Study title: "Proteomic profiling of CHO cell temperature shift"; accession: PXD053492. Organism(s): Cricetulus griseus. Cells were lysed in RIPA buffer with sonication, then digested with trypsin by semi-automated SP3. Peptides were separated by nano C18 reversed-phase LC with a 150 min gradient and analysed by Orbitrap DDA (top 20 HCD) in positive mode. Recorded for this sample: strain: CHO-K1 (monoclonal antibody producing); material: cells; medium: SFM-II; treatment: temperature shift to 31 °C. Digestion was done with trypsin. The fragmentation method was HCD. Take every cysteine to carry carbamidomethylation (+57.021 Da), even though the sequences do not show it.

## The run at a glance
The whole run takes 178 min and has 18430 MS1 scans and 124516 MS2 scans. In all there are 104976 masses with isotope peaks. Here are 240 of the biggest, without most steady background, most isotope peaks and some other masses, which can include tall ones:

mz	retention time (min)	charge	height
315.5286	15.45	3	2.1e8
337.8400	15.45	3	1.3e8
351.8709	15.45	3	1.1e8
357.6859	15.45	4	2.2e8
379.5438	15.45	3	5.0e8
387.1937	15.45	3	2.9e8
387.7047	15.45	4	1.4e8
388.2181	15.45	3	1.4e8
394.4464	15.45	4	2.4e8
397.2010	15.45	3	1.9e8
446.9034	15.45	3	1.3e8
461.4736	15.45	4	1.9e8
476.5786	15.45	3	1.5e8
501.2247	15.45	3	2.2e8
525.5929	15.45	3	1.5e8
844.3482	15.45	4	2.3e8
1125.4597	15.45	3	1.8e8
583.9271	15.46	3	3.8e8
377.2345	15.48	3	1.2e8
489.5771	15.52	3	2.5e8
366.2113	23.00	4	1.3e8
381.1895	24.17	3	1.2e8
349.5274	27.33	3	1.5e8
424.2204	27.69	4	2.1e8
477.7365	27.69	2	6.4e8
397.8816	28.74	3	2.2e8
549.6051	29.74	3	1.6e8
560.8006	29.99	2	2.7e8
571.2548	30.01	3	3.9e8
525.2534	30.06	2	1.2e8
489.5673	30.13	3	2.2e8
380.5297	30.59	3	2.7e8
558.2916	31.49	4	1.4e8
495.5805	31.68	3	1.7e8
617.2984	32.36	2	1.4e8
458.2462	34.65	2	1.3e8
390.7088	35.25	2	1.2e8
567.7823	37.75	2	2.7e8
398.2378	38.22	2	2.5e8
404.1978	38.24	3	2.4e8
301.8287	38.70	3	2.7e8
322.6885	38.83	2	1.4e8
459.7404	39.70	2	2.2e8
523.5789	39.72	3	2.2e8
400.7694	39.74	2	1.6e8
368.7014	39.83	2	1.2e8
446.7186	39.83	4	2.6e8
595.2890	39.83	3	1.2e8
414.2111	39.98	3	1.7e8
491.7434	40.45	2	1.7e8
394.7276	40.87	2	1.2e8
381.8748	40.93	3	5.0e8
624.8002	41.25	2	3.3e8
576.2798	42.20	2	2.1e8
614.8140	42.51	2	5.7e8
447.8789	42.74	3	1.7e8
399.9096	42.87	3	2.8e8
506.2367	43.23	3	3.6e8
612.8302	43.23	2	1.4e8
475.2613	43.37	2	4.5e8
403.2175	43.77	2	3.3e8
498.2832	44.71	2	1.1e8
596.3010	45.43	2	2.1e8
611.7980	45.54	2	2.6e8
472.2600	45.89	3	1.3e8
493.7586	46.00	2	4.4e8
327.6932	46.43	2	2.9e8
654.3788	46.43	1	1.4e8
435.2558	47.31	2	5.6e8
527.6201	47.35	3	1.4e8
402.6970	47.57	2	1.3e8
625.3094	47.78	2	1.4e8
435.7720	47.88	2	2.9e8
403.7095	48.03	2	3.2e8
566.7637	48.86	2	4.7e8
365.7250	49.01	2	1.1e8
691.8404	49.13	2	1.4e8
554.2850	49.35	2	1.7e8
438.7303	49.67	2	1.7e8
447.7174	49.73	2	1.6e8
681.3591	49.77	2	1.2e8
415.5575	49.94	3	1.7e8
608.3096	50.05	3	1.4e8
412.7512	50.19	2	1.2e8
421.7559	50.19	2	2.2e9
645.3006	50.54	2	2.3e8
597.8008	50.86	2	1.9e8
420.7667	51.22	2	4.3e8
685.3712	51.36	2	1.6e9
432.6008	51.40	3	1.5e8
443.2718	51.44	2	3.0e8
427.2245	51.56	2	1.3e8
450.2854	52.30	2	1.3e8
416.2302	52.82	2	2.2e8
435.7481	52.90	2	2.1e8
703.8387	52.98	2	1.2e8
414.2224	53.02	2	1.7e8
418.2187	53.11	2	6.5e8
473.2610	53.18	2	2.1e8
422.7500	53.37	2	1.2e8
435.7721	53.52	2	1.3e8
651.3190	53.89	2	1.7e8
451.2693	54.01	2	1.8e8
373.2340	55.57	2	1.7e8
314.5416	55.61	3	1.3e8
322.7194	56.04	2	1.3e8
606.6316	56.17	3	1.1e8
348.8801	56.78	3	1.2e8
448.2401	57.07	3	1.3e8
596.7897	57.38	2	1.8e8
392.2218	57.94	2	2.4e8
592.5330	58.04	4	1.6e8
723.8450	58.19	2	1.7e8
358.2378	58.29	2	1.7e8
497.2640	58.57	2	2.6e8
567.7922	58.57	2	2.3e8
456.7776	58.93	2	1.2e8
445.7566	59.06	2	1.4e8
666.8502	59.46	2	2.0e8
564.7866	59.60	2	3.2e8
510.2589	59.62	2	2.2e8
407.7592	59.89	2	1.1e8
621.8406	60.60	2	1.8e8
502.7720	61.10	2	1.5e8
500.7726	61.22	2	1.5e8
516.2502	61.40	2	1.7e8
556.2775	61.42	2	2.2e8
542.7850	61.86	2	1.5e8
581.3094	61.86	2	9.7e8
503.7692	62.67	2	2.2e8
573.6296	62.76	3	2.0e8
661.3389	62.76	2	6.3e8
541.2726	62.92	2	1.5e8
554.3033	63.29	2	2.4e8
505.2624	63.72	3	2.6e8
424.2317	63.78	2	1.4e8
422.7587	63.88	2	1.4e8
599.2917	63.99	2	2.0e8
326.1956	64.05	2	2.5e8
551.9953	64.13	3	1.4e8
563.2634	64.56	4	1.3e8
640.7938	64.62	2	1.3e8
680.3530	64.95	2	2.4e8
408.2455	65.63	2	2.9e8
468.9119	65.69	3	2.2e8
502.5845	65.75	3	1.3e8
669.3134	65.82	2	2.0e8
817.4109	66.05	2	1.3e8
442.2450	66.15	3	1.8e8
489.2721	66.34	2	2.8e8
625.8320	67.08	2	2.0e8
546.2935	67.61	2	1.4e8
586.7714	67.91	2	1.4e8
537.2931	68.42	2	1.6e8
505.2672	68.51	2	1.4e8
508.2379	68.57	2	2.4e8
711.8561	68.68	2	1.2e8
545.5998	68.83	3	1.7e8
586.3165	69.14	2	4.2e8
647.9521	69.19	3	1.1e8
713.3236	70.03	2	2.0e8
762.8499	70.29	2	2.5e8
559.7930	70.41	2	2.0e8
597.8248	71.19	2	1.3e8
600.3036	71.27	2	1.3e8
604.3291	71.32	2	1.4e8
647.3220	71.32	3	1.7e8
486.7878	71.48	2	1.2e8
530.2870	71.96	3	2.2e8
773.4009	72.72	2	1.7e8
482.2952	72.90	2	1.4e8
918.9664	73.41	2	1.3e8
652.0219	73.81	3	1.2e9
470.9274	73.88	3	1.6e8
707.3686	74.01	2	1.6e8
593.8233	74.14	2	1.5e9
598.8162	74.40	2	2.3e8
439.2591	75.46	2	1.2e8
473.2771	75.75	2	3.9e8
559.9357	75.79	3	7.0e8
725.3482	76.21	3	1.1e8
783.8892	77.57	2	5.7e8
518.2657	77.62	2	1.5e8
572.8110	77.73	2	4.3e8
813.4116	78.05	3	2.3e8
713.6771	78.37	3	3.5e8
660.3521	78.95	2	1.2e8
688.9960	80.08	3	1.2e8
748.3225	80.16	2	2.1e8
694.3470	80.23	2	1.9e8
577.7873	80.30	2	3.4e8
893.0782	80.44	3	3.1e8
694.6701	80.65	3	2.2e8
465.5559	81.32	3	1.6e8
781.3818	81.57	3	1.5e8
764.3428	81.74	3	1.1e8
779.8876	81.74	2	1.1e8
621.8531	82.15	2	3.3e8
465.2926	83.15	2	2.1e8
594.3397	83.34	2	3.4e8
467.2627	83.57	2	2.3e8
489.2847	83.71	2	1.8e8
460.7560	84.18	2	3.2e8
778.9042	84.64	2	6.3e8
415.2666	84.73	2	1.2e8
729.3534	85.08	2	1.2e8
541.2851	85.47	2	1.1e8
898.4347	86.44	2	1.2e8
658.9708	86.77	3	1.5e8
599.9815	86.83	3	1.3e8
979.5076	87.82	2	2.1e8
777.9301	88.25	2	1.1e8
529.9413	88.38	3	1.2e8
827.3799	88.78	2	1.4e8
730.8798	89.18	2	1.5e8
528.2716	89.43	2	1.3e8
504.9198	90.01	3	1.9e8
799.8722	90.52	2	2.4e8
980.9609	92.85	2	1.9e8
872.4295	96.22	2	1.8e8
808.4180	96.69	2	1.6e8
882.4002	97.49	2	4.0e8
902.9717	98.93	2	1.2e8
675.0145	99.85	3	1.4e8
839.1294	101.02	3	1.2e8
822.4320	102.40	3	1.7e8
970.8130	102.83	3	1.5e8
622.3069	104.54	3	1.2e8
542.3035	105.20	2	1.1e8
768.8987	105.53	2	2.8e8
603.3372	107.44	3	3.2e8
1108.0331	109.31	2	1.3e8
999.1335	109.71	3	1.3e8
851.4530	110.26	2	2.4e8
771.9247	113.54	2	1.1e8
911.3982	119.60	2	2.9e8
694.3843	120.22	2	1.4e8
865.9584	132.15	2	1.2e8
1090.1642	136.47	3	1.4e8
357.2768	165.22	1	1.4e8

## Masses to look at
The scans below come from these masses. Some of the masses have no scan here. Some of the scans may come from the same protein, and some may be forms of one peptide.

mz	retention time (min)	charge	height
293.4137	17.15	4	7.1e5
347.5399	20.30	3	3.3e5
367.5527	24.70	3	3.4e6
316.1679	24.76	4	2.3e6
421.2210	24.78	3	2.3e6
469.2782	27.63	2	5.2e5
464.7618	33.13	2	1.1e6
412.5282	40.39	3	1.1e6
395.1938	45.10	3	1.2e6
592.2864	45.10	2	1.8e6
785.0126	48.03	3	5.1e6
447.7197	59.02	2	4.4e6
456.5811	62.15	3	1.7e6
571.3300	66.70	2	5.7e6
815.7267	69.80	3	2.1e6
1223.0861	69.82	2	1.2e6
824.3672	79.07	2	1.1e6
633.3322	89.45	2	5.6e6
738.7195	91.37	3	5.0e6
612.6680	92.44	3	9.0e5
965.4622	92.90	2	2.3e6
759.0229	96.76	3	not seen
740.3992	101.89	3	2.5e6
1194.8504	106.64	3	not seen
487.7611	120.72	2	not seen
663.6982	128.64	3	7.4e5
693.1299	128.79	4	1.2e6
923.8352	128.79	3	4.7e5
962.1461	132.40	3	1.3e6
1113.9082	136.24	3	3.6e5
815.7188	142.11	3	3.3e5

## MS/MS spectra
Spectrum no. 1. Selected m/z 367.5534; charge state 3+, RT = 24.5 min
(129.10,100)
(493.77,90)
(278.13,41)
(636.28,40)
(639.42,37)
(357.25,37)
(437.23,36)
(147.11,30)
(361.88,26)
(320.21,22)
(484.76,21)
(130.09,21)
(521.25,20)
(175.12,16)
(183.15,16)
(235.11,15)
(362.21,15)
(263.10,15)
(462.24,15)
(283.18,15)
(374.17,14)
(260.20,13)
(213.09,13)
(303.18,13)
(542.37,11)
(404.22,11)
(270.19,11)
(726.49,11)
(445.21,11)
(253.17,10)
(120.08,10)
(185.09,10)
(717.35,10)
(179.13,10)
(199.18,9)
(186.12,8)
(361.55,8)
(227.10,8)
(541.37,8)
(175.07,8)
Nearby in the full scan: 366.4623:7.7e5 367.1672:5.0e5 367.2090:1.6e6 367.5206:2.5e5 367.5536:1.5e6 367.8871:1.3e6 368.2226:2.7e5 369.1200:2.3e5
Leading candidate: KDFAPGKPLK
ID confidence: very high, 99%
Could also be: none close
Peak assignments: 120.08 (F immonium) | 129.10 (y1-H2O) | 130.09 (y1-NH3) | 147.11 (y1) | 179.13 (y3++) | 227.10 (b2-NH3) | 260.20 (y2) | 283.18 (int(PGK)) | 320.21 (y6++) | 357.25 (y3) | 361.55 (parent-H2O+++) | 361.88 (parent-NH3+++) | 374.17 (b3-NH3) | 445.21 (b4-NH3) | 462.24 (b4) | 542.37 (y5) | 639.42 (y6)

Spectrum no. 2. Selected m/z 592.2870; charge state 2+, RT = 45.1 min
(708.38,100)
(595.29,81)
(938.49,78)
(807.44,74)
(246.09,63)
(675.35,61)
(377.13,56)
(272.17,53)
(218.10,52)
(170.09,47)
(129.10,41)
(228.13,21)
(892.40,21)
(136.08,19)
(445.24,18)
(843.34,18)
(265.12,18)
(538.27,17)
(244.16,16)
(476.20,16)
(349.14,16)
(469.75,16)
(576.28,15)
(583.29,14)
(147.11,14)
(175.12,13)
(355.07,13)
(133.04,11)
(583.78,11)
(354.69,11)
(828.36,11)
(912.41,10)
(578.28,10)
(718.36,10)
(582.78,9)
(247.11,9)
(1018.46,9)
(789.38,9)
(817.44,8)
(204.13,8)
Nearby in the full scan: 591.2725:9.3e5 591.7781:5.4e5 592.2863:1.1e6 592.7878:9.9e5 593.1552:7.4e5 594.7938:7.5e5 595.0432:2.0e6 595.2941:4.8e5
Leading candidate: NMMVLGHEPR
ID confidence: very high, 99%
Could also be: none close
Peak assignments: 175.12 (y1) | 218.10 (a2) | 246.09 (b2) | 272.17 (y2) | 354.69 (y6++) | 377.13 (b3) | 469.75 (y8++) | 476.20 (b4) | 538.27 (y4) | 595.29 (y5) | 708.38 (y6) | 807.44 (y7) | 912.41 (b8) | 938.49 (y8)

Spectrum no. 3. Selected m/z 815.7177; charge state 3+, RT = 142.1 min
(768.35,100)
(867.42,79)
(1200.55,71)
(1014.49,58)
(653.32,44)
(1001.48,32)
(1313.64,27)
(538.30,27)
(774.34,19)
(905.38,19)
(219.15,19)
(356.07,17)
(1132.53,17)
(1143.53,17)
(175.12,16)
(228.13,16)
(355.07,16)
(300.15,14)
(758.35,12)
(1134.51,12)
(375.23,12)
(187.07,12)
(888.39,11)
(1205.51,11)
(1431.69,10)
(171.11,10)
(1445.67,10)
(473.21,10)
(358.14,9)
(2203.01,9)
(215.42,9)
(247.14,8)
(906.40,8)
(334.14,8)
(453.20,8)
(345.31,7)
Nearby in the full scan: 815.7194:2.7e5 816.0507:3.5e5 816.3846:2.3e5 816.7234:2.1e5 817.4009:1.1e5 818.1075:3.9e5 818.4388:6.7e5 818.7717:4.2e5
Leading candidate: AGVPMEVM(+15.99)GLMLGEFVDDYTVR
ID confidence: low, 55%
Could also be: AGVPM(+15.99)EVMGLMLGEFVDDYTVR - low, 45%
These differ only in where the modification sits.
Peak assignments for the first candidate: 171.11 (int(GL)) | 175.12 (y1) | 187.07 (int(GE)) | 219.15 (int(FV-CO)) | 228.13 (b3) | 247.14 (int(FV)) | 300.15 (int(LGE)) | 334.14 (int(GEF)) | 358.14 (int(PME)) | 375.23 (y3) | 538.30 (y4) | 653.32 (y5) | 768.35 (y6) | 867.42 (y7) | 888.39 (b9) | 1001.48 (b10) | 1014.49 (y8) | 1132.53 (b11) | 1143.53 (y9) | 1200.55 (y10) | 1313.64 (y11)

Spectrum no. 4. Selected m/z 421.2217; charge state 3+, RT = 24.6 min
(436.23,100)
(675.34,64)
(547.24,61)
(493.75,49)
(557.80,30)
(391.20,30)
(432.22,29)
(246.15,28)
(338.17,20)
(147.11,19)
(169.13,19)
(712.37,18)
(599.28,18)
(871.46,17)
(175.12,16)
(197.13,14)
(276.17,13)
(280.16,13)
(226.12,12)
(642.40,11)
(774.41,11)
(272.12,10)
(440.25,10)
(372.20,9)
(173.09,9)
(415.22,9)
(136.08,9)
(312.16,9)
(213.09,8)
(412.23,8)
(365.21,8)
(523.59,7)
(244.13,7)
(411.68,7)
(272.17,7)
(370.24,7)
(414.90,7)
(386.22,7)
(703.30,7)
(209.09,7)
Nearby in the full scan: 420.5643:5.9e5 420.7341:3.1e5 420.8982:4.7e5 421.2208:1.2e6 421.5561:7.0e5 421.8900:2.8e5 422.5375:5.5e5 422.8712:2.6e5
Leading candidate: FKDPVKDGEAR
ID confidence: very high, 99%
Could also be: none close
Peak assignments: 169.13 (int(PV-CO)) | 175.12 (y1) | 197.13 (int(PV)) | 213.09 (int(DP)) | 244.13 (int(KD)) | 246.15 (y2) | 276.17 (b2) | 312.16 (int(DPV)) | 338.17 (y6++) | 372.20 (y10+++) | 391.20 (b3) | 432.22 (y4) | 436.23 (y8++) | 440.25 (int(KDPV)) | 493.75 (y9++) | 547.24 (y5) | 557.80 (y10++) | 675.34 (y6) | 774.41 (y7) | 871.46 (y8)

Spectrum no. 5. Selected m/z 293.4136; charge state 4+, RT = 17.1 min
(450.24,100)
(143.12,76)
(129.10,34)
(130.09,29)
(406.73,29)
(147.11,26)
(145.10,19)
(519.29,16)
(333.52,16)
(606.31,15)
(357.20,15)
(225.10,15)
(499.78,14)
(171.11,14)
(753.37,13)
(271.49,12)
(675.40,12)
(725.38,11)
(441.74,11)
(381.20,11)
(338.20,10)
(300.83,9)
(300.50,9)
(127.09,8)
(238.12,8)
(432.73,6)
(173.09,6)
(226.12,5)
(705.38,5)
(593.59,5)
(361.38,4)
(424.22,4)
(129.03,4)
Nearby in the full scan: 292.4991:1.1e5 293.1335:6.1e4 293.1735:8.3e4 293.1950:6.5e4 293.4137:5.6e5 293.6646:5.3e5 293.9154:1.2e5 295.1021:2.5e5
Leading candidate: TAVSHRPGAFK
ID confidence: very high, 99%
Could also be: none close
Peak assignments: 129.10 (y1-H2O) | 130.09 (y1-NH3) | 143.12 (int(AV-CO)) | 145.10 (a2) | 147.11 (y1) | 171.11 (int(AV)) | 173.09 (b2) | 225.10 (int(SH)) | 226.12 (int(PGA)) | 271.49 (y7+++) | 300.50 (y8+++) | 300.83 (y8+++ isotope) | 333.52 (y9+++) | 338.20 (y6++) | 357.20 (y10+++) | 381.20 (int(SHR)) | 406.73 (y7++) | 441.74 (y8-NH3++) | 450.24 (y8++) | 499.78 (y9++) | 519.29 (y5) | 675.40 (y6)

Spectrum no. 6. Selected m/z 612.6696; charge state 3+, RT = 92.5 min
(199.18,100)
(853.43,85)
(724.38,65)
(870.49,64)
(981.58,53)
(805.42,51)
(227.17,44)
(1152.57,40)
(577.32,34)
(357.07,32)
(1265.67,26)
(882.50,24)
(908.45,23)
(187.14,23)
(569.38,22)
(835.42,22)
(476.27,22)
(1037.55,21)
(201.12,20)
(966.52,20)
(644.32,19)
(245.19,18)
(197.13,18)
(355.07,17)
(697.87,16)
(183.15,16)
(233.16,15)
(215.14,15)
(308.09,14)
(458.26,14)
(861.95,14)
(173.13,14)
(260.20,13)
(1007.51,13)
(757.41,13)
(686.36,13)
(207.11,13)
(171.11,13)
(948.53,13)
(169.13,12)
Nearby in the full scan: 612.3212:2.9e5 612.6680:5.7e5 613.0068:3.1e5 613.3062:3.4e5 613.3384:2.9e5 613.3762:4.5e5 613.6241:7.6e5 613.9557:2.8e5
Leading candidate: LLSEKLDAIEFTDTIK
ID confidence: very high, 99%
Could also be: none close
Peak assignments: 173.13 (int(LS-CO)) | 187.14 (int(TI-CO)) | 197.13 (int(TI-H2O)) | 199.18 (a2) | 201.12 (int(LS)) | 215.14 (int(TI)) | 227.17 (b2) | 260.20 (y2) | 458.26 (y4-H2O) | 476.27 (y4) | 577.32 (y5) | 724.38 (y6) | 805.42 (y14++) | 835.42 (y7-H2O) | 853.43 (y7) | 861.95 (y15++) | 870.49 (b8) | 966.52 (y8) | 1037.55 (y9) | 1152.57 (y10) | 1265.67 (y11)

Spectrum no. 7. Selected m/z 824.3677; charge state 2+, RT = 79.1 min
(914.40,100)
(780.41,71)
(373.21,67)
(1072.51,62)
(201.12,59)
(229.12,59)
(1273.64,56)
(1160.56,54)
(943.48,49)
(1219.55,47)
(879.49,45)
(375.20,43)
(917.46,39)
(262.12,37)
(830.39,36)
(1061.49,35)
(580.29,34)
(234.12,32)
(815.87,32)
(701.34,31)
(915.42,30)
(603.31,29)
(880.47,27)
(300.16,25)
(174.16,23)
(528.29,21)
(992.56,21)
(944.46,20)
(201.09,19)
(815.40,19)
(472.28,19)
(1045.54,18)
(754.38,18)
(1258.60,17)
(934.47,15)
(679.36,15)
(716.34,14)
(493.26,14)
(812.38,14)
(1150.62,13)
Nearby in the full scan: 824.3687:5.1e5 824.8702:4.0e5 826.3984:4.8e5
Leading candidate: DLAEGTFPDDDVPEK
ID confidence: very high, 99%
Could also be: none close
Peak assignments: 201.12 (a2) | 229.12 (b2) | 300.16 (b3) | 373.21 (y3) | 472.28 (y4) | 716.34 (b7-H2O) | 815.87 (parent-NH3++) | 914.40 (y8) | 1061.49 (y9) | 1219.55 (y11)

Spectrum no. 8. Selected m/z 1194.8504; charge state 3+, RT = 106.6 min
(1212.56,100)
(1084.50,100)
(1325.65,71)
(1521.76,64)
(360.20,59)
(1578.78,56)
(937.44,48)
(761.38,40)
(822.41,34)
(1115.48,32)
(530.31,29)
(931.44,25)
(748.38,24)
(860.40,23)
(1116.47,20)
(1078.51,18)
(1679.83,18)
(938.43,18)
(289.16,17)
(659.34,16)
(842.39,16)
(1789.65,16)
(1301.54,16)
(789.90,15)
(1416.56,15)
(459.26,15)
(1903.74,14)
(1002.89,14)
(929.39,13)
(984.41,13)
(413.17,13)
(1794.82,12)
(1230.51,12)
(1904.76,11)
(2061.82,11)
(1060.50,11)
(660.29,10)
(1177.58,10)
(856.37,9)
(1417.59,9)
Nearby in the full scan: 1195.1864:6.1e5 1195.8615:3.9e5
Leading candidate: ADPEADKEQMWDDEENTGPVLQFDYEAVANR
ID confidence: very high, 99%
Could also be: none close
Peak assignments: 289.16 (y2) | 360.20 (y3) | 413.17 (b4) | 459.26 (y4) | 530.31 (y5) | 659.34 (y6) | 761.38 (y13++) | 789.90 (y14++) | 822.41 (y7) | 856.37 (b8) | 937.44 (y8) | 984.41 (b9) | 1002.89 (b17++) | 1084.50 (y9) | 1115.48 (b10) | 1212.56 (y10) | 1301.54 (b11) | 1325.65 (y11) | 1416.56 (b12) | 1521.76 (y13) | 1578.78 (y14) | 1679.83 (y15) | 1789.65 (b15) | 1903.74 (b16) | 2061.82 (b18)

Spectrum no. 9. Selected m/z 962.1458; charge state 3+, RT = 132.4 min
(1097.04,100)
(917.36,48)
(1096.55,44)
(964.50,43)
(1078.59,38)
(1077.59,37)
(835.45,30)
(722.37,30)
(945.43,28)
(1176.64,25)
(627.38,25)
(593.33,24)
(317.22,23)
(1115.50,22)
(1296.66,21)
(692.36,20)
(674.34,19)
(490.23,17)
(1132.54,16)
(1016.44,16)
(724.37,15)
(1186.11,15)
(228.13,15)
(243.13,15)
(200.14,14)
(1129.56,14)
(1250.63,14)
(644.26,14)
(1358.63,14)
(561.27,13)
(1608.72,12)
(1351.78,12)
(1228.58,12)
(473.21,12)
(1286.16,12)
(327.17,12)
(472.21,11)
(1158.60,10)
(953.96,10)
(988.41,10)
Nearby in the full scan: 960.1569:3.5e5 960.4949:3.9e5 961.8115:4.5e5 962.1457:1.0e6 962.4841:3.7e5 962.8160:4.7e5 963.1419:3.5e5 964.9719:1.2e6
Leading candidate: GSVTYIAPPGNYDASDVVLELEFEGIK picked at isotope +1
ID confidence: high, 85%
Could also be: none of these - very low, 15%
Peak assignments: 317.22 (y3) | 327.17 (b4-H2O) | 490.23 (b5-H2O) | 593.33 (y5) | 674.34 (b7-H2O) | 692.36 (b7) | 722.37 (y6) | 835.45 (y7) | 964.50 (y8) | 1077.59 (y9) | 1078.59 (y9 isotope) | 1096.55 (y20++) | 1097.04 (y20++ isotope) | 1176.64 (y10) | 1608.72 (b16)

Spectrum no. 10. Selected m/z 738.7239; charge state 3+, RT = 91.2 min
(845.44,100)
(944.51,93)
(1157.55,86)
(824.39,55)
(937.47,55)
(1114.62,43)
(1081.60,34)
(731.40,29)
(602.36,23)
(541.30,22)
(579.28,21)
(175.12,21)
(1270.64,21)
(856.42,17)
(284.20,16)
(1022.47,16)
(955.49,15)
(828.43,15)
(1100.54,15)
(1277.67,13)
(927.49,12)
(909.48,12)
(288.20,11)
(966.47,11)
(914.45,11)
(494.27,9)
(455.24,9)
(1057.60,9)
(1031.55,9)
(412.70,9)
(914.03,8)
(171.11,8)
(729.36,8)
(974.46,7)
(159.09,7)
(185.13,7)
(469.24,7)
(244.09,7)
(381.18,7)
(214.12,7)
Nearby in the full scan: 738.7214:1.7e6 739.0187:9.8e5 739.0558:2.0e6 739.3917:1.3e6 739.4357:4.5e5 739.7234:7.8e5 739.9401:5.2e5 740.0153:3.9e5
Leading candidate: VGSHITGGDIYGIVNENSLIR
ID confidence: high, 90%
Could also be: none close
Peak assignments: 171.11 (int(GI)) | 175.12 (y1) | 214.12 (int(VN)) | 244.09 (int(NE)) | 288.20 (y2) | 381.18 (b4) | 412.70 (b9++) | 469.24 (b10++) | 494.27 (b5) | 579.28 (b12++) | 602.36 (y5) | 731.40 (y6) | 824.39 (b9) | 828.43 (y7-NH3) | 845.44 (y7) | 909.48 (a10) | 927.49 (y8-NH3) | 937.47 (b10) | 944.51 (y8) | 1057.60 (y9) | 1100.54 (b11) | 1114.62 (y10) | 1157.55 (b12) | 1270.64 (b13) | 1277.67 (y11)

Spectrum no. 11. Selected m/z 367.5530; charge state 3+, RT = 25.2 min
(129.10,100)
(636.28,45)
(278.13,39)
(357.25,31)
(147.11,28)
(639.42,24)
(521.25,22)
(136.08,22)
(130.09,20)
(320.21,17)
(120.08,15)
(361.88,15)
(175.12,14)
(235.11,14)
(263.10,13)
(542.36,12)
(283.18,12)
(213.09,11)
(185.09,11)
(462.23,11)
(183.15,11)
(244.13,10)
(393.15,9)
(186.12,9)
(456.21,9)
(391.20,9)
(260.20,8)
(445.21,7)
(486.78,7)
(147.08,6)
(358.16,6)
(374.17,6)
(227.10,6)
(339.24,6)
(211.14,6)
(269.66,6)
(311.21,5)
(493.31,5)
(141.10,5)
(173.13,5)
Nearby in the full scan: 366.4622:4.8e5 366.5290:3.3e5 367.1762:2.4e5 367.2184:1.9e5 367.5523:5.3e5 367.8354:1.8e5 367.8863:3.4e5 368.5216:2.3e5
The same precursor as scan 1. Shared peaks include scan 1's b4, y1, y2, y3, y5, y6 and y6++.
Leading candidate: KDFAPGKPLK
ID confidence: very high, 99%
Could also be: none close
Peak assignments: 120.08 (F immonium) | 129.10 (y1-H2O) | 130.09 (y1-NH3) | 147.11 (y1) | 227.10 (b2-NH3) | 244.13 (b2) | 260.20 (y2) | 283.18 (int(PGK)) | 320.21 (y6++) | 339.24 (y3-H2O) | 357.25 (y3) | 361.88 (parent-NH3+++) | 374.17 (b3-NH3) | 391.20 (b3) | 445.21 (b4-NH3) | 462.23 (b4) | 486.78 (y9++) | 493.31 (int(PGKPL)) | 542.36 (y5) | 639.42 (y6)

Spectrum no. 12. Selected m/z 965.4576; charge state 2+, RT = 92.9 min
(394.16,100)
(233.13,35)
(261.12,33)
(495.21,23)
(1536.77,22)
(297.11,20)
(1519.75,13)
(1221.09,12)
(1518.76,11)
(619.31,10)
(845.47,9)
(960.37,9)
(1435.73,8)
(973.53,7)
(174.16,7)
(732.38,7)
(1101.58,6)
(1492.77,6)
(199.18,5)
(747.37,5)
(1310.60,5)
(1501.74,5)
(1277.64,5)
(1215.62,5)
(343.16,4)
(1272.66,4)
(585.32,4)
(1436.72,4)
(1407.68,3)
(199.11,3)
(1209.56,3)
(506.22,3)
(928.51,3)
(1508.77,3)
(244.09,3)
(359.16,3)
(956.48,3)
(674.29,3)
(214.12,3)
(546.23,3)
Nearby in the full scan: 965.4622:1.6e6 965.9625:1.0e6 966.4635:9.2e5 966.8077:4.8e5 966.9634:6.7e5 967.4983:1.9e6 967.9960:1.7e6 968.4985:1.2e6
Leading candidate: LIKDDFLQQNGYTPYD
ID confidence: very high, 99%
Could also be: none close
Peak assignments: 199.11 (int(TP)) | 199.18 (a2) | 233.13 (int(PY-CO)) | 261.12 (int(PY)) | 297.11 (y2) | 359.16 (int(KDD)) | 394.16 (y3) | 495.21 (y4) | 506.22 (int(KDDF)) | 585.32 (b5) | 732.38 (b6) | 845.47 (b7) | 973.53 (b8) | 1101.58 (b9) | 1215.62 (b10) | 1272.66 (b11) | 1435.73 (b12) | 1508.77 (a13) | 1518.76 (b13-H2O) | 1519.75 (b13-NH3) | 1536.77 (b13)

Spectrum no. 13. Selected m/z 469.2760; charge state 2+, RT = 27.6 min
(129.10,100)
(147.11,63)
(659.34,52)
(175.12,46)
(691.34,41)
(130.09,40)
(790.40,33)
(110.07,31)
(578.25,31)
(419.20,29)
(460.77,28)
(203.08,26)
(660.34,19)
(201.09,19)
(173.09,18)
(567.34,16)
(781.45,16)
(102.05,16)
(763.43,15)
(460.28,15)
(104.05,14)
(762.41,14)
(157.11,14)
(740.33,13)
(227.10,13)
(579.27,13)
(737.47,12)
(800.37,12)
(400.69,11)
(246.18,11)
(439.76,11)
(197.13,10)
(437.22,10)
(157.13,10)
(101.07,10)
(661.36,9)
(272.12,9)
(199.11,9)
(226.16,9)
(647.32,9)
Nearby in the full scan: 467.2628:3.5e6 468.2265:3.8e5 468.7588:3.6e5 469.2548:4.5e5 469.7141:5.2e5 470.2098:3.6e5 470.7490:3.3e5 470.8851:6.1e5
Leading candidate: AEAVHAVLK
ID confidence: high, 90%
Could also be: none close
Peak assignments: 102.05 (E immonium) | 110.07 (H immonium) | 129.10 (y1-H2O) | 130.09 (y1-NH3) | 147.11 (y1) | 173.09 (a2) | 201.09 (b2) | 272.12 (b3) | 437.22 (int(EAVH)) | 660.34 (b7-H2O) | 737.47 (y7)

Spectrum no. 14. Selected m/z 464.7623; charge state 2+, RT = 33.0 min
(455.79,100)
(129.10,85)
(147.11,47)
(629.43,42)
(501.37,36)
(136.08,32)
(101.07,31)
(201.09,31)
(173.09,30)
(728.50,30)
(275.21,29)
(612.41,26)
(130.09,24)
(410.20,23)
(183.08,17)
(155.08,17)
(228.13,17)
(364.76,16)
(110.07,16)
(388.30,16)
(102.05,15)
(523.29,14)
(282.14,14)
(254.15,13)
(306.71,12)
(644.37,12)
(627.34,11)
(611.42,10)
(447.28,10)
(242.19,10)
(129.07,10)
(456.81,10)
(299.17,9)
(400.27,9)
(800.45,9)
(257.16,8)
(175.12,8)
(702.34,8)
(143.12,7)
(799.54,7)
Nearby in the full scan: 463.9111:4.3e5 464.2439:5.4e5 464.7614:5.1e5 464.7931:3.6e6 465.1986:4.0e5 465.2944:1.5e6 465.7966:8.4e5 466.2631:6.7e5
Leading candidate: GAGVQQLAGK
ID confidence: high, 90%
Could also be: none close
Peak assignments: 101.07 (a2) | 129.07 (b2) | 129.10 (y1-H2O) | 130.09 (y1-NH3) | 147.11 (y1) | 257.16 (y3-H2O) | 627.34 (y6-NH3) | 644.37 (y6) | 800.45 (y8)
Looks chimeric with: EAVQLLKK (2+), giving 201.09 (b2) | 275.21 (y2) | 501.37 (y4) | 629.43 (y5) | 728.50 (y6) | 799.54 (y7)

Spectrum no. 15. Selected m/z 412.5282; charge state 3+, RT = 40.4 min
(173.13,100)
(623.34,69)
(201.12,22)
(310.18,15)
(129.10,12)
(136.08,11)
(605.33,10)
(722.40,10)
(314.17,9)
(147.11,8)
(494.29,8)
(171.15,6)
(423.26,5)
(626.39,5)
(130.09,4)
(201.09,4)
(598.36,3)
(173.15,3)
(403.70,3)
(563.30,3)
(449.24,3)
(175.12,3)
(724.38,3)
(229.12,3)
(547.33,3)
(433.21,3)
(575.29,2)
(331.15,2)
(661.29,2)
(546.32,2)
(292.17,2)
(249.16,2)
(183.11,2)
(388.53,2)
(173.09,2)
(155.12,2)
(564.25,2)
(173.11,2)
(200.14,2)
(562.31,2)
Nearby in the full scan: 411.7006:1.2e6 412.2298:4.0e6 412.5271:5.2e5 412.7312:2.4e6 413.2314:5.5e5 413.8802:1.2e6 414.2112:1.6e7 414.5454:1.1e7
Leading candidate: KLDSMPMEER
ID confidence: high, 90%
Could also be: none close
Peak assignments: 175.12 (y1) | 331.15 (y5++) | 433.21 (y3) | 564.25 (y4) | 575.29 (b5) | 661.29 (y5)

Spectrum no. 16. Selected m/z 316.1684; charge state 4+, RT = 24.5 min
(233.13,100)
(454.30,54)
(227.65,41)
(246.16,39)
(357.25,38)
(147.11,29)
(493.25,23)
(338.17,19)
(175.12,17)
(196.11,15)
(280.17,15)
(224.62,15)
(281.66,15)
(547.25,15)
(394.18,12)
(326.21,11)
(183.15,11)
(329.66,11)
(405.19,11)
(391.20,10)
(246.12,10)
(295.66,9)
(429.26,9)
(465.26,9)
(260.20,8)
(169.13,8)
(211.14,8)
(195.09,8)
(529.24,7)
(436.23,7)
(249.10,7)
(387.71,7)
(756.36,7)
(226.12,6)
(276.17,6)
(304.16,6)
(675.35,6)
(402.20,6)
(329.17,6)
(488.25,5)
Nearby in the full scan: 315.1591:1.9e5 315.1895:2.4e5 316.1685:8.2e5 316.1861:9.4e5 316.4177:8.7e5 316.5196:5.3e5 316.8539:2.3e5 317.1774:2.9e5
Same neutral mass as scan 4, at another charge and at about the same time. The peaks in common include scan 4's b2, b3, y1, y2, y5, y6, y6++ and y8++.
Leading candidate: FKDPVKDGEAR
ID confidence: very high, 99%
Could also be: none close
Peak assignments: 175.12 (y1) | 196.11 (b3++) | 246.16 (y2) | 276.17 (b2) | 329.17 (y6-H2O++) | 329.66 (y6-NH3++) | 338.17 (y6++) | 387.71 (y7++) | 391.20 (b3) | 436.23 (y8++) | 488.25 (b4) | 529.24 (y5-H2O) | 547.25 (y5) | 675.35 (y6)
Looks chimeric with: AQHGVPPLK (3+), giving 147.11 (y1) | 260.20 (y2) | 357.25 (y3) | 394.18 (b4) | 454.30 (y4) | 493.25 (b5)

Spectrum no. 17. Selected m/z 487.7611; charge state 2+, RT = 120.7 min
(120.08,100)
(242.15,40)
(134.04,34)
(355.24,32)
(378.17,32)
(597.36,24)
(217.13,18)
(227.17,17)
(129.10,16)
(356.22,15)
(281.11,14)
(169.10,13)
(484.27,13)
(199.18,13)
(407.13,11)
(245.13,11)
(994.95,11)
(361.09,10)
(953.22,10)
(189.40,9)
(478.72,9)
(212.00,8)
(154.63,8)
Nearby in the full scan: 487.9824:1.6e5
Leading candidate: LQLLEPFD
ID confidence: very high, 98%
Could also be: none close
Peak assignments: 120.08 (F immonium) | 134.04 (y1) | 199.18 (int(LL-CO)) | 217.13 (int(PF-CO)) | 227.17 (int(LL)) | 242.15 (b2) | 245.13 (int(PF)) | 281.11 (y2) | 355.24 (b3) | 356.22 (int(LLE)) | 378.17 (y3) | 484.27 (int(QLLE)) | 597.36 (b5)

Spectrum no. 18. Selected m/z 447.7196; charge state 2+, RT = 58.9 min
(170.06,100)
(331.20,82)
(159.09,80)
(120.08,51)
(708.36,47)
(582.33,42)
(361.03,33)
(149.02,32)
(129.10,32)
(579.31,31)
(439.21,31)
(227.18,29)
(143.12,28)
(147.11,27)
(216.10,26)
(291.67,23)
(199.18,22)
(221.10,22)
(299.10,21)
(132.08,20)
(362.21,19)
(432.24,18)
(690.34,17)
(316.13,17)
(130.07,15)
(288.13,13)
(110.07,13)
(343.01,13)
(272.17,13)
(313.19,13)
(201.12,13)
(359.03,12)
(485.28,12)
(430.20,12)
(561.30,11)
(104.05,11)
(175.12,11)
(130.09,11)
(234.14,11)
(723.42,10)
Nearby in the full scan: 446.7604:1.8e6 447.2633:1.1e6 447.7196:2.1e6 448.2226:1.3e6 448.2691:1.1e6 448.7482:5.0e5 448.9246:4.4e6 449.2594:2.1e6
Leading candidate: WEFTPSK
ID confidence: very high, 99%
Could also be: none close
Peak assignments: 120.08 (F immonium) | 129.10 (y1-H2O) | 130.09 (y1-NH3) | 147.11 (y1) | 159.09 (W immonium) | 234.14 (y2) | 288.13 (a2) | 313.19 (y3-H2O) | 316.13 (b2) | 331.20 (y3) | 432.24 (y4) | 439.21 (parent-NH3++) | 561.30 (y5-H2O) | 579.31 (y5) | 690.34 (y6-H2O) | 708.36 (y6)

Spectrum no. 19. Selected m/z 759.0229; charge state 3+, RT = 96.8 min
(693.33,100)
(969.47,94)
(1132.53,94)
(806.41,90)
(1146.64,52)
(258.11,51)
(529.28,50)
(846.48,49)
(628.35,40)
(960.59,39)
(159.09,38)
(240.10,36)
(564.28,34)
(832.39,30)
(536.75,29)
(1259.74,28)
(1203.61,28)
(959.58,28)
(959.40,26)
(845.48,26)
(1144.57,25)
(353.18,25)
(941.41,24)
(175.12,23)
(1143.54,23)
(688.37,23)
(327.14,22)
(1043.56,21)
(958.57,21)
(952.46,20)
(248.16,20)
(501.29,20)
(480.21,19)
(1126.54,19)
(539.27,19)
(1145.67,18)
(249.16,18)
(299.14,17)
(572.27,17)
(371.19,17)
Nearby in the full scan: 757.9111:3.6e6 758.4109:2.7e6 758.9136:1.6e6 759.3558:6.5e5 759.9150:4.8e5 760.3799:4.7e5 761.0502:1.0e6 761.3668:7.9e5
Leading candidate: EAGSQKDENLAYYIENQFR
ID confidence: very high, 99%
Could also be: none close
Peak assignments: 175.12 (y1) | 240.10 (b3-H2O) | 258.11 (b3) | 327.14 (b4-H2O) | 480.21 (b9++) | 536.75 (b10++) | 564.28 (y4) | 572.27 (b11++) | 693.33 (y5) | 806.41 (y6) | 941.41 (b9-H2O) | 952.46 (y7-NH3) | 959.40 (b9) | 969.47 (y7) | 1132.53 (y8) | 1143.54 (b11)

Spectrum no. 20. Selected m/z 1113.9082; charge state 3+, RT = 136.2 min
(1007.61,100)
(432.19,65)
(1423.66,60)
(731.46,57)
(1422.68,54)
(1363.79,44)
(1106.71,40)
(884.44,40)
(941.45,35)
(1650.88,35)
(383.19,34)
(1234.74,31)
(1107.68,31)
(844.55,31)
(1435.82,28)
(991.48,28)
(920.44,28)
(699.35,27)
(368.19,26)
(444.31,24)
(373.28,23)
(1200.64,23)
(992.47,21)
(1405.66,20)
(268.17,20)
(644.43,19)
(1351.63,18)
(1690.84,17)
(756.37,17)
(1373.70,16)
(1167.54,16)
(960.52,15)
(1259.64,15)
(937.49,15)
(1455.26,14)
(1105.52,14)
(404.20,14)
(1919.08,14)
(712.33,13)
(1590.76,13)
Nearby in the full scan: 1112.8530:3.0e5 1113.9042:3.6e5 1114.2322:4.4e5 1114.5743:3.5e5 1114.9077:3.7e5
Leading candidate: LGGGM(+15.99)PGLGQGPPTDAPAVDTAEQVYISSLALLK
ID confidence: very high, 99%
Could also be: none close
Peak assignments: 268.17 (int(PGL)) | 368.19 (b5-CH4SO) | 373.28 (y3) | 383.19 (int(PAVD)) | 404.20 (a5) | 432.19 (b5) | 444.31 (y4) | 644.43 (y6) | 699.35 (b8) | 731.46 (y7) | 756.37 (b9) | 844.55 (y8) | 884.44 (b10) | 941.45 (b11) | 1007.61 (y9) | 1234.74 (y11) | 1351.63 (b15) | 1363.79 (y12) | 1405.66 (b16-NH3) | 1422.68 (b16) | 1590.76 (b18) | 1650.88 (y15)

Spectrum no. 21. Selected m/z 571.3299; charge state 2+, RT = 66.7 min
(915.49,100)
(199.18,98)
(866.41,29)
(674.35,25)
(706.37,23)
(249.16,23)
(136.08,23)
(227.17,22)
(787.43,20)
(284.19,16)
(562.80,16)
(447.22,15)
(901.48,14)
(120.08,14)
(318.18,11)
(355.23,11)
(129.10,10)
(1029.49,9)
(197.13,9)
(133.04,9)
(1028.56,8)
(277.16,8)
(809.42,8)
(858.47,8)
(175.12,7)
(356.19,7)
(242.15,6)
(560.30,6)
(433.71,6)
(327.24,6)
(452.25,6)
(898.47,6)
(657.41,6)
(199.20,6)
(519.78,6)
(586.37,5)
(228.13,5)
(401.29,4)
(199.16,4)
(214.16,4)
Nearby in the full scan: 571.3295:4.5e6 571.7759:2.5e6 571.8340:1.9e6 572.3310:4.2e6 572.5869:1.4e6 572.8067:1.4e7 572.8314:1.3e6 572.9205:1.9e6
Leading candidate: LIGAINIENGK
ID confidence: very high, 99%
Could also be: none close
Peak assignments: 129.10 (y1-H2O) | 199.18 (a2) | 227.17 (b2) | 228.13 (int(IN)) | 242.15 (int(IGA)) | 284.19 (b3) | 318.18 (y3) | 327.24 (a4) | 355.23 (b4) | 356.19 (int(GAIN)) | 447.22 (y4) | 560.30 (y5) | 674.35 (y6) | 787.43 (y7) | 858.47 (y8) | 898.47 (y9-NH3) | 915.49 (y9) | 1028.56 (y10)

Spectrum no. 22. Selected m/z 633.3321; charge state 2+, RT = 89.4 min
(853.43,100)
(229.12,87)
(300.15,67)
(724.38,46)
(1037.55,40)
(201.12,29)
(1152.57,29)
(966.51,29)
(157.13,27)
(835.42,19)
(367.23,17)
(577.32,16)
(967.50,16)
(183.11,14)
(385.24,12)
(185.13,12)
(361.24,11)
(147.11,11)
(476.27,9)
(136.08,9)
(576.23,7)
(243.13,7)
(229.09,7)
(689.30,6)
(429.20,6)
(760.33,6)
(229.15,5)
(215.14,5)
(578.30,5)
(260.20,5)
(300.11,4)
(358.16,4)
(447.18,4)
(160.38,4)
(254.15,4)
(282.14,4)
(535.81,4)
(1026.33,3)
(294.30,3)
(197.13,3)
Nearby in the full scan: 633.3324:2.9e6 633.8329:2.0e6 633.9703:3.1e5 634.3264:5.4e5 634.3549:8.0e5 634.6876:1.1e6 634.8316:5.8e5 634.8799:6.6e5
Compared with scan 6, this peptide measures about 570.34 Da lighter. The peaks in common include scan 6's y2, y4, y5, y6, y7, y8, y9 and y10. Moved by the same mass: that scan's b8 to 300.15 (b3 here).
Leading candidate: LDAIEFTDTIK
ID confidence: very high, 99%
Could also be: none close
Peak assignments: 147.11 (y1) | 157.13 (int(AI-CO)) | 185.13 (int(AI)) | 197.13 (int(TI-H2O)) | 201.12 (a2) | 215.14 (int(TI)) | 229.12 (b2) | 243.13 (int(IE)) | 260.20 (y2) | 282.14 (b3-H2O) | 300.15 (b3) | 361.24 (y3) | 429.20 (int(DAIE)) | 476.27 (y4) | 577.32 (y5) | 724.38 (y6) | 835.42 (y7-H2O) | 853.43 (y7) | 966.51 (y8) | 1037.55 (y9) | 1152.57 (y10)

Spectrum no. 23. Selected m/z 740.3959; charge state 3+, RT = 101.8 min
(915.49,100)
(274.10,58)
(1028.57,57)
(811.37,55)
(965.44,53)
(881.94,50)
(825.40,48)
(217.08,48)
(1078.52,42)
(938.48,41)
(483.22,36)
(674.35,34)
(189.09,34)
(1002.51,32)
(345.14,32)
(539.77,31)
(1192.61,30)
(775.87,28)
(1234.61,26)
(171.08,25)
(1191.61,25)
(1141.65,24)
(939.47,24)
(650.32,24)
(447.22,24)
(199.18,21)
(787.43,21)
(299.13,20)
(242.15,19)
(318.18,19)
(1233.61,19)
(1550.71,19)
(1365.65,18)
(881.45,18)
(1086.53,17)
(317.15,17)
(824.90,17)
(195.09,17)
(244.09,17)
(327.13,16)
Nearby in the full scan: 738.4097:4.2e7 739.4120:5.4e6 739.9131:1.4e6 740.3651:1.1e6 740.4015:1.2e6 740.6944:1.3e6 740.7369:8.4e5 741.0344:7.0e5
Compared with scan 21, this peptide measures about 1077.52 Da heavier. The peaks in common include that scan's y3, y4, y6, y7, y9 and y10.
Leading candidate: GHLDNISNNLLIGAINIENGK
ID confidence: very high, 99%
Could also be: none close
Peak assignments: 195.09 (b2) | 242.15 (int(IGA)) | 244.09 (int(EN)) | 318.18 (y3) | 447.22 (y4) | 483.22 (b9++) | 539.77 (b10++) | 650.32 (b6) | 674.35 (y6) | 787.43 (y7) | 915.49 (y9) | 965.44 (b9) | 1028.57 (y10) | 1078.52 (b10) | 1141.65 (y11) | 1191.61 (b11) | 1192.61 (b11 isotope)
Looks chimeric with: TDGALLVNAMFFKPHWDEK (3+), giving 217.08 (b2) | 274.10 (b3) | 345.14 (b4) | 811.37 (y6) | 1086.53 (y8)

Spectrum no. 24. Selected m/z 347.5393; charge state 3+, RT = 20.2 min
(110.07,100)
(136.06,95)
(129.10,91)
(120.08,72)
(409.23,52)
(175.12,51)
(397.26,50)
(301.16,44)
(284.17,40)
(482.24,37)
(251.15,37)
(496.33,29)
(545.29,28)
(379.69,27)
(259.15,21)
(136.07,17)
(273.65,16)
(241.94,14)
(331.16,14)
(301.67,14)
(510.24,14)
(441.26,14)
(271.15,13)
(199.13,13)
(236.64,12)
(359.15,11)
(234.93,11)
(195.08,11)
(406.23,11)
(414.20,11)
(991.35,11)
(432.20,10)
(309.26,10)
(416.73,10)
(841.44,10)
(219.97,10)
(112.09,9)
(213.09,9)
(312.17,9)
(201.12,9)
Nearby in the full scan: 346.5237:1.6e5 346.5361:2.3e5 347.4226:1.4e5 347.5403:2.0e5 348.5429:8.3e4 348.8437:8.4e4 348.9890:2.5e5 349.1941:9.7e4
Leading candidate: TKDSLVLHK
ID confidence: very high, 99%
Could also be: none close
Peak assignments: 110.07 (H immonium) | 129.10 (y1-H2O) | 199.13 (y3++) | 284.17 (y2) | 331.16 (int(KDS)) | 397.26 (y3) | 406.23 (y7++) | 414.20 (b4-H2O) | 432.20 (b4) | 496.33 (y4) | 545.29 (b5)

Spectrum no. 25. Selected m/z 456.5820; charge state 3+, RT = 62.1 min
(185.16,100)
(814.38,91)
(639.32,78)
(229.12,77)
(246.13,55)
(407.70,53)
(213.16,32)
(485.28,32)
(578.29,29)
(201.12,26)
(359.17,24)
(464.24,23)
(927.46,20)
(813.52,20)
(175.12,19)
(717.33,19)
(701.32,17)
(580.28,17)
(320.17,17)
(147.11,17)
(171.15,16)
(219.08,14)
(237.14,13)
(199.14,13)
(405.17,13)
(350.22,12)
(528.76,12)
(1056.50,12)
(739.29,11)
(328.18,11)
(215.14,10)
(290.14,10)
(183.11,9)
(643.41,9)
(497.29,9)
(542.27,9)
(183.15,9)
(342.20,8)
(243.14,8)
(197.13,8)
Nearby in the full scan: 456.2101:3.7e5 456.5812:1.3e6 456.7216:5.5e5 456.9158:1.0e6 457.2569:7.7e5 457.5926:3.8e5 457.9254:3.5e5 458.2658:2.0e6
Leading candidate: LVVELPHCVSSK
ID confidence: very high, 99%
Could also be: none close
Peak assignments: 147.11 (y1) | 171.15 (int(VV-CO)) | 185.16 (a2) | 199.14 (int(VV)) | 201.12 (int(VE-CO)) | 213.16 (b2) | 229.12 (int(VE)) | 328.18 (int(VVE)) | 342.20 (int(VEL)) | 359.17 (y6++) | 407.70 (y7++) | 464.24 (y8++) | 528.76 (y9++) | 578.29 (y10++) | 580.28 (y5) | 717.33 (y6) | 814.38 (y7) | 927.46 (y8) | 1056.50 (y9)

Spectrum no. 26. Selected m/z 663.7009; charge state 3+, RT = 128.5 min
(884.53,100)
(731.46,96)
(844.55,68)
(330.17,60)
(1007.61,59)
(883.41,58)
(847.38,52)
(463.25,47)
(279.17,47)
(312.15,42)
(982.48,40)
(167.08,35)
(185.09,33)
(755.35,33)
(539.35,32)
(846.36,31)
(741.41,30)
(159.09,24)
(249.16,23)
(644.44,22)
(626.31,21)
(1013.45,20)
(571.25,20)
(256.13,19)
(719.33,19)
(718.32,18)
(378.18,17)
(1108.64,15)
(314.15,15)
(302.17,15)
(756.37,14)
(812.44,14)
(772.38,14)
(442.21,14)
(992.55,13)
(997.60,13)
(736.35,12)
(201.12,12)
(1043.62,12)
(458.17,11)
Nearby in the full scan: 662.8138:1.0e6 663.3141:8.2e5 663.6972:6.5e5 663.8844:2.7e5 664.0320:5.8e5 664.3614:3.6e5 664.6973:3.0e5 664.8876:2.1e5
Compared with scan 20, the neutral mass is about 1350.62 Da lighter. Recurring here: scan 20's y7, y8 and y9.
Leading candidate: APAVDTAEQVYISSLALLK
ID confidence: high, 90%
Could also be: none close
Peak assignments: 463.25 (int(VYIS)) | 626.31 (b7) | 731.46 (y7) | 755.35 (b8) | 844.55 (y8) | 883.41 (b9) | 982.48 (b10) | 1007.61 (y9)

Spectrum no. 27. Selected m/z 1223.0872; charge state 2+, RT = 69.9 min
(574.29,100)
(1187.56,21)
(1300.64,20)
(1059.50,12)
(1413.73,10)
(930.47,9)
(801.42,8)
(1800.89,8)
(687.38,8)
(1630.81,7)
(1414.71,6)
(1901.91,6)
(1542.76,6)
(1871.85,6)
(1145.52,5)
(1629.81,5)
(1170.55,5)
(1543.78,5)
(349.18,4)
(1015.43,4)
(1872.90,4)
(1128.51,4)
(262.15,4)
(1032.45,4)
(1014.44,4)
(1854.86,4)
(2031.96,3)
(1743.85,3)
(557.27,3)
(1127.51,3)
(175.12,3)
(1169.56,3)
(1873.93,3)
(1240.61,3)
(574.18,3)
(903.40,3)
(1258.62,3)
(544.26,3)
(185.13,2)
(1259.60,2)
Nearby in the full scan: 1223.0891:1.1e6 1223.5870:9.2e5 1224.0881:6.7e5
Leading candidate: LAETETGNSEIIQEENIPQSSR
ID confidence: very high, 99%
Could also be: none close
Peak assignments: 175.12 (y1) | 185.13 (b2) | 262.15 (y2) | 349.18 (y3) | 544.26 (b5) | 557.27 (y5-NH3) | 574.29 (y5) | 687.38 (y6) | 801.42 (y7) | 903.40 (b9) | 930.47 (y8) | 1014.44 (b10-H2O) | 1015.43 (b10-NH3) | 1032.45 (b10) | 1059.50 (y9) | 1127.51 (b11-H2O) | 1128.51 (b11-NH3) | 1145.52 (b11) | 1169.56 (y10-H2O) | 1170.55 (y10-NH3) | 1187.56 (y10) | 1240.61 (b12-H2O) | 1258.62 (b12) | 1300.64 (y11) | 1413.73 (y12) | 1542.76 (y13) | 1629.81 (y14) | 1630.81 (y14 isotope) | 1743.85 (y15) | 1800.89 (y16) | 1854.86 (b17-NH3) | 1901.91 (y17)

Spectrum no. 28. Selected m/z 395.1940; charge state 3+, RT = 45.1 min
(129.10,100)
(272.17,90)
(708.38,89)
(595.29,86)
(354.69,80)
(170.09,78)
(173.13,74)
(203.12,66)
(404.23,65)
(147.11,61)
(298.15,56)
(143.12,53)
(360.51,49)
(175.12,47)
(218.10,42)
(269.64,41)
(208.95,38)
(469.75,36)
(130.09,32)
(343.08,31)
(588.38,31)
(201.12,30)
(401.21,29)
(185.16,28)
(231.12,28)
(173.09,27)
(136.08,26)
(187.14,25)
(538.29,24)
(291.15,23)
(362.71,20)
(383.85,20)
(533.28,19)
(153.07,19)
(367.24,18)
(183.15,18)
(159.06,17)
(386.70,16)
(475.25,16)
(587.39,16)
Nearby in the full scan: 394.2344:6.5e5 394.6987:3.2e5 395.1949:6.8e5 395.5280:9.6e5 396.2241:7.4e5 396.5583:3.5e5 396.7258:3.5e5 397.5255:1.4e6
Same neutral mass as scan 2, in a different charge state and at about the same time. Shared peaks include that scan's y1, y2, y5, y6, y6++ and y8++.
Leading candidate: NMMVLGHEPR
ID confidence: very high, 99%
Could also be: none close
Peak assignments: 175.12 (y1) | 218.10 (a2) | 269.64 (y4++) | 272.17 (y2) | 298.15 (y5++) | 354.69 (y6++) | 401.21 (y3) | 404.23 (y7++) | 469.75 (y8++) | 595.29 (y5) | 708.38 (y6)

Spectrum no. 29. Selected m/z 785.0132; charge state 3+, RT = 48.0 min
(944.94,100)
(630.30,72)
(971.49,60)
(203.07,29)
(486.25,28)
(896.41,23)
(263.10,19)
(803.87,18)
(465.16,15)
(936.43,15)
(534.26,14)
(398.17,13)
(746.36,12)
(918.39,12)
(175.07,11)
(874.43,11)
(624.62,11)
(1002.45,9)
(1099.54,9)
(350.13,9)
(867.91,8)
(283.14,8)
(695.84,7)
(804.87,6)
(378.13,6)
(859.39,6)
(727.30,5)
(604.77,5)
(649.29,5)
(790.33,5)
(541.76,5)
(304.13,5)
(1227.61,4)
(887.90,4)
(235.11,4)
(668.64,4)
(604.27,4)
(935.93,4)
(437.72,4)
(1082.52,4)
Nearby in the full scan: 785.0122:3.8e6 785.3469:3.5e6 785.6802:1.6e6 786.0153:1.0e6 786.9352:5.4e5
Leading candidate: SDFDPGQDTYQQPPKDSSGQR
ID confidence: very high, 99%
Could also be: none close
Peak assignments: 175.07 (a2) | 203.07 (b2) | 235.11 (int(DF-CO)) | 263.10 (int(DF)) | 283.14 (int(PGQ)) | 350.13 (b3) | 378.13 (int(DFD)) | 398.17 (int(DPGQ)) | 437.72 (y8++) | 465.16 (b4) | 486.25 (y9++) | 534.26 (y5) | 541.76 (y10-NH3++) | 649.29 (y6) | 668.64 (y18+++) | 695.84 (y12++) | 746.36 (y13++) | 803.87 (y14++) | 859.39 (y15-NH3++) | 867.91 (y15++) | 874.43 (y8) | 887.90 (y16-NH3++) | 896.41 (y16++) | 935.93 (y17-H2O++) | 936.43 (y17-NH3++) | 944.94 (y17++) | 971.49 (y9) | 1002.45 (y18++) | 1082.52 (y10-NH3) | 1099.54 (y10) | 1227.61 (y11)

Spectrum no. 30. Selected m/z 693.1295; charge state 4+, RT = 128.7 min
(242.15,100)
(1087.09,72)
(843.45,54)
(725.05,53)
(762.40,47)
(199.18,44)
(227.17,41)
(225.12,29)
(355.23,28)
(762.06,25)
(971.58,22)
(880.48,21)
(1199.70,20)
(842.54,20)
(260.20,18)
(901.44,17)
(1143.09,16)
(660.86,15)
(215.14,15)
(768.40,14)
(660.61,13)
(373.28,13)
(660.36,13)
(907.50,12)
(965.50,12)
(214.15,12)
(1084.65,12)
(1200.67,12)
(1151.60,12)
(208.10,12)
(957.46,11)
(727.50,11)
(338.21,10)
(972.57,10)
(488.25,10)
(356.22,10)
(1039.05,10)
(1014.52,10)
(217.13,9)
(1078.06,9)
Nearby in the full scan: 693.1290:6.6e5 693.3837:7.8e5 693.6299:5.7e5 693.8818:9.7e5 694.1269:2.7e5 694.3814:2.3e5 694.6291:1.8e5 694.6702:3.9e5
Leading candidate: LQLLEPFDKWDGKDLEDLQILIK
ID confidence: very high, 99%
Could also be: none close
Peak assignments: 199.18 (int(LL-CO)) | 214.15 (a2) | 225.12 (b2-NH3) | 227.17 (int(LL)) | 242.15 (b2) | 260.20 (y2) | 338.21 (b3-NH3) | 355.23 (b3) | 356.22 (int(LLE)) | 373.28 (y3) | 488.25 (int(PFDK)) | 725.05 (y18+++) | 727.50 (y6) | 762.06 (b19+++) | 762.40 (b19+++ isotope) | 842.54 (y7) | 843.45 (y14++) | 907.50 (y15++) | 971.58 (y8) | 1078.06 (y18-H2O++) | 1084.65 (y9) | 1087.09 (y18++) | 1143.09 (y19-NH3++) | 1151.60 (y19++) | 1199.70 (y10)

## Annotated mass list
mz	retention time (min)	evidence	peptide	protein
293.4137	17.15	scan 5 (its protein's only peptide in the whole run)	TAVSHRPGAFK	LOW QUALITY PROTEIN: myeloid-derived growth factor-like (A0A9J7H385) (rests on one peptide)
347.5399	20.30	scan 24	TKDSLVLHK	Rrp1
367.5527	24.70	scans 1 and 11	KDFAPGKPLK	Aco2
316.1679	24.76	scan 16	FKDPVKDGEAR	Atp6v1a
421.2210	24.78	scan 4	FKDPVKDGEAR	Atp6v1a
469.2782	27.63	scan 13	AEAVHAVLK	Ptgr3
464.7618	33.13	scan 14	GAGVQQLAGK	Rrp1
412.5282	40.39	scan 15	KLDSMPMEER	Sdad1
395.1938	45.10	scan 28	NMMVLGHEPR	Psmd14
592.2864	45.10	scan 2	NMMVLGHEPR	Psmd14
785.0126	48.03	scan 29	SDFDPGQDTYQQPPKDSSGQR	Aco2
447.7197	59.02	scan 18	WEFTPSK	Atp6v1a
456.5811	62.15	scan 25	LVVELPHCVSSK	Ptgr3
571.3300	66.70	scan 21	LIGAINIENGK	Aco2
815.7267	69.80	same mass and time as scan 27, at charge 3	LAETETGNSEIIQEENIPQSSR	TFRC
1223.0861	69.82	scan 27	LAETETGNSEIIQEENIPQSSR	TFRC
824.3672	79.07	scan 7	DLAEGTFPDDDVPEK	Rrp1
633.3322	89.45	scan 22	LDAIEFTDTIK	TFRC
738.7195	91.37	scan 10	VGSHITGGDIYGIVNENSLIR	Atp6v1a
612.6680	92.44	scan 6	LLSEKLDAIEFTDTIK	TFRC
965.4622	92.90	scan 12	LIKDDFLQQNGYTPYD	Atp6v1a
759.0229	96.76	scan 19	EAGSQKDENLAYYIENQFR	TFRC
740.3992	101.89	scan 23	GHLDNISNNLLIGAINIENGK	Aco2
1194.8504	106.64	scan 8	ADPEADKEQMWDDEENTGPVLQFDYEAVANR	Rrp1
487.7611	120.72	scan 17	LQLLEPFD	Aco2
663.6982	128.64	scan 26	APAVDTAEQVYISSLALLK	Psmd14
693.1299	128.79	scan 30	LQLLEPFDKWDGKDLEDLQILIK	Aco2
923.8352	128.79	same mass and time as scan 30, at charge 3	LQLLEPFDKWDGKDLEDLQILIK	Aco2
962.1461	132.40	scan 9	GSVTYIAPPGNYDASDVVLELEFEGIK picked at isotope +1	Atp6v1a
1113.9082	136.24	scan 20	LGGGM(+15.99)PGLGQGPPTDAPAVDTAEQVYISSLALLK	Psmd14
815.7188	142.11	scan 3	AGVPMEVM(+15.99)GLMLGEFVDDYTVR (site uncertain)	Psmd14

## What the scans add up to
- Scans 1, 11, 17, 21, 23, 29 and 30: 6 peptides of Aconitate hydratase, mitochondrial (Aco2, A0A8C2QP39). These scans cover residues 543-563, 573-595, 616-636 and 738-747 of its 788 residues.
- Scans 2, 3, 20, 26 and 28: 4 peptides of 26S proteasome non-ATPase regulatory subunit 14 (Psmd14, G3I179). These scans cover residues 7-40, 47-68 and 166-175 of its 310 residues.
- Scans 4, 9, 10, 12, 16 and 18: 5 peptides of V-type proton ATPase catalytic subunit A (Atp6v1a, G3H066). These scans cover residues 133-139, 143-163, 174-200, 514-529 and 586-596 of its 617 residues.
- Scans 6, 19, 22 and 27: 4 peptides of Transferrin receptor protein 1 (TFRC, Q07891). These scans cover residues 100-121, 130-145 and 153-171 of its 757 residues.
- Scans 7, 8, 14 and 24: 4 peptides of Ribosomal RNA processing 1 (Rrp1, A0A3L7IEK8). These scans cover residues 204-212, 275-305, 332-346 and 421-430 of its 439 residues.
- Scans 13 and 25: 2 peptides of 15-oxoprostaglandin 13-reductase (Ptgr3, A0A8C2N5X5). These scans cover residues 226-234 and 365-376 of its 377 residues.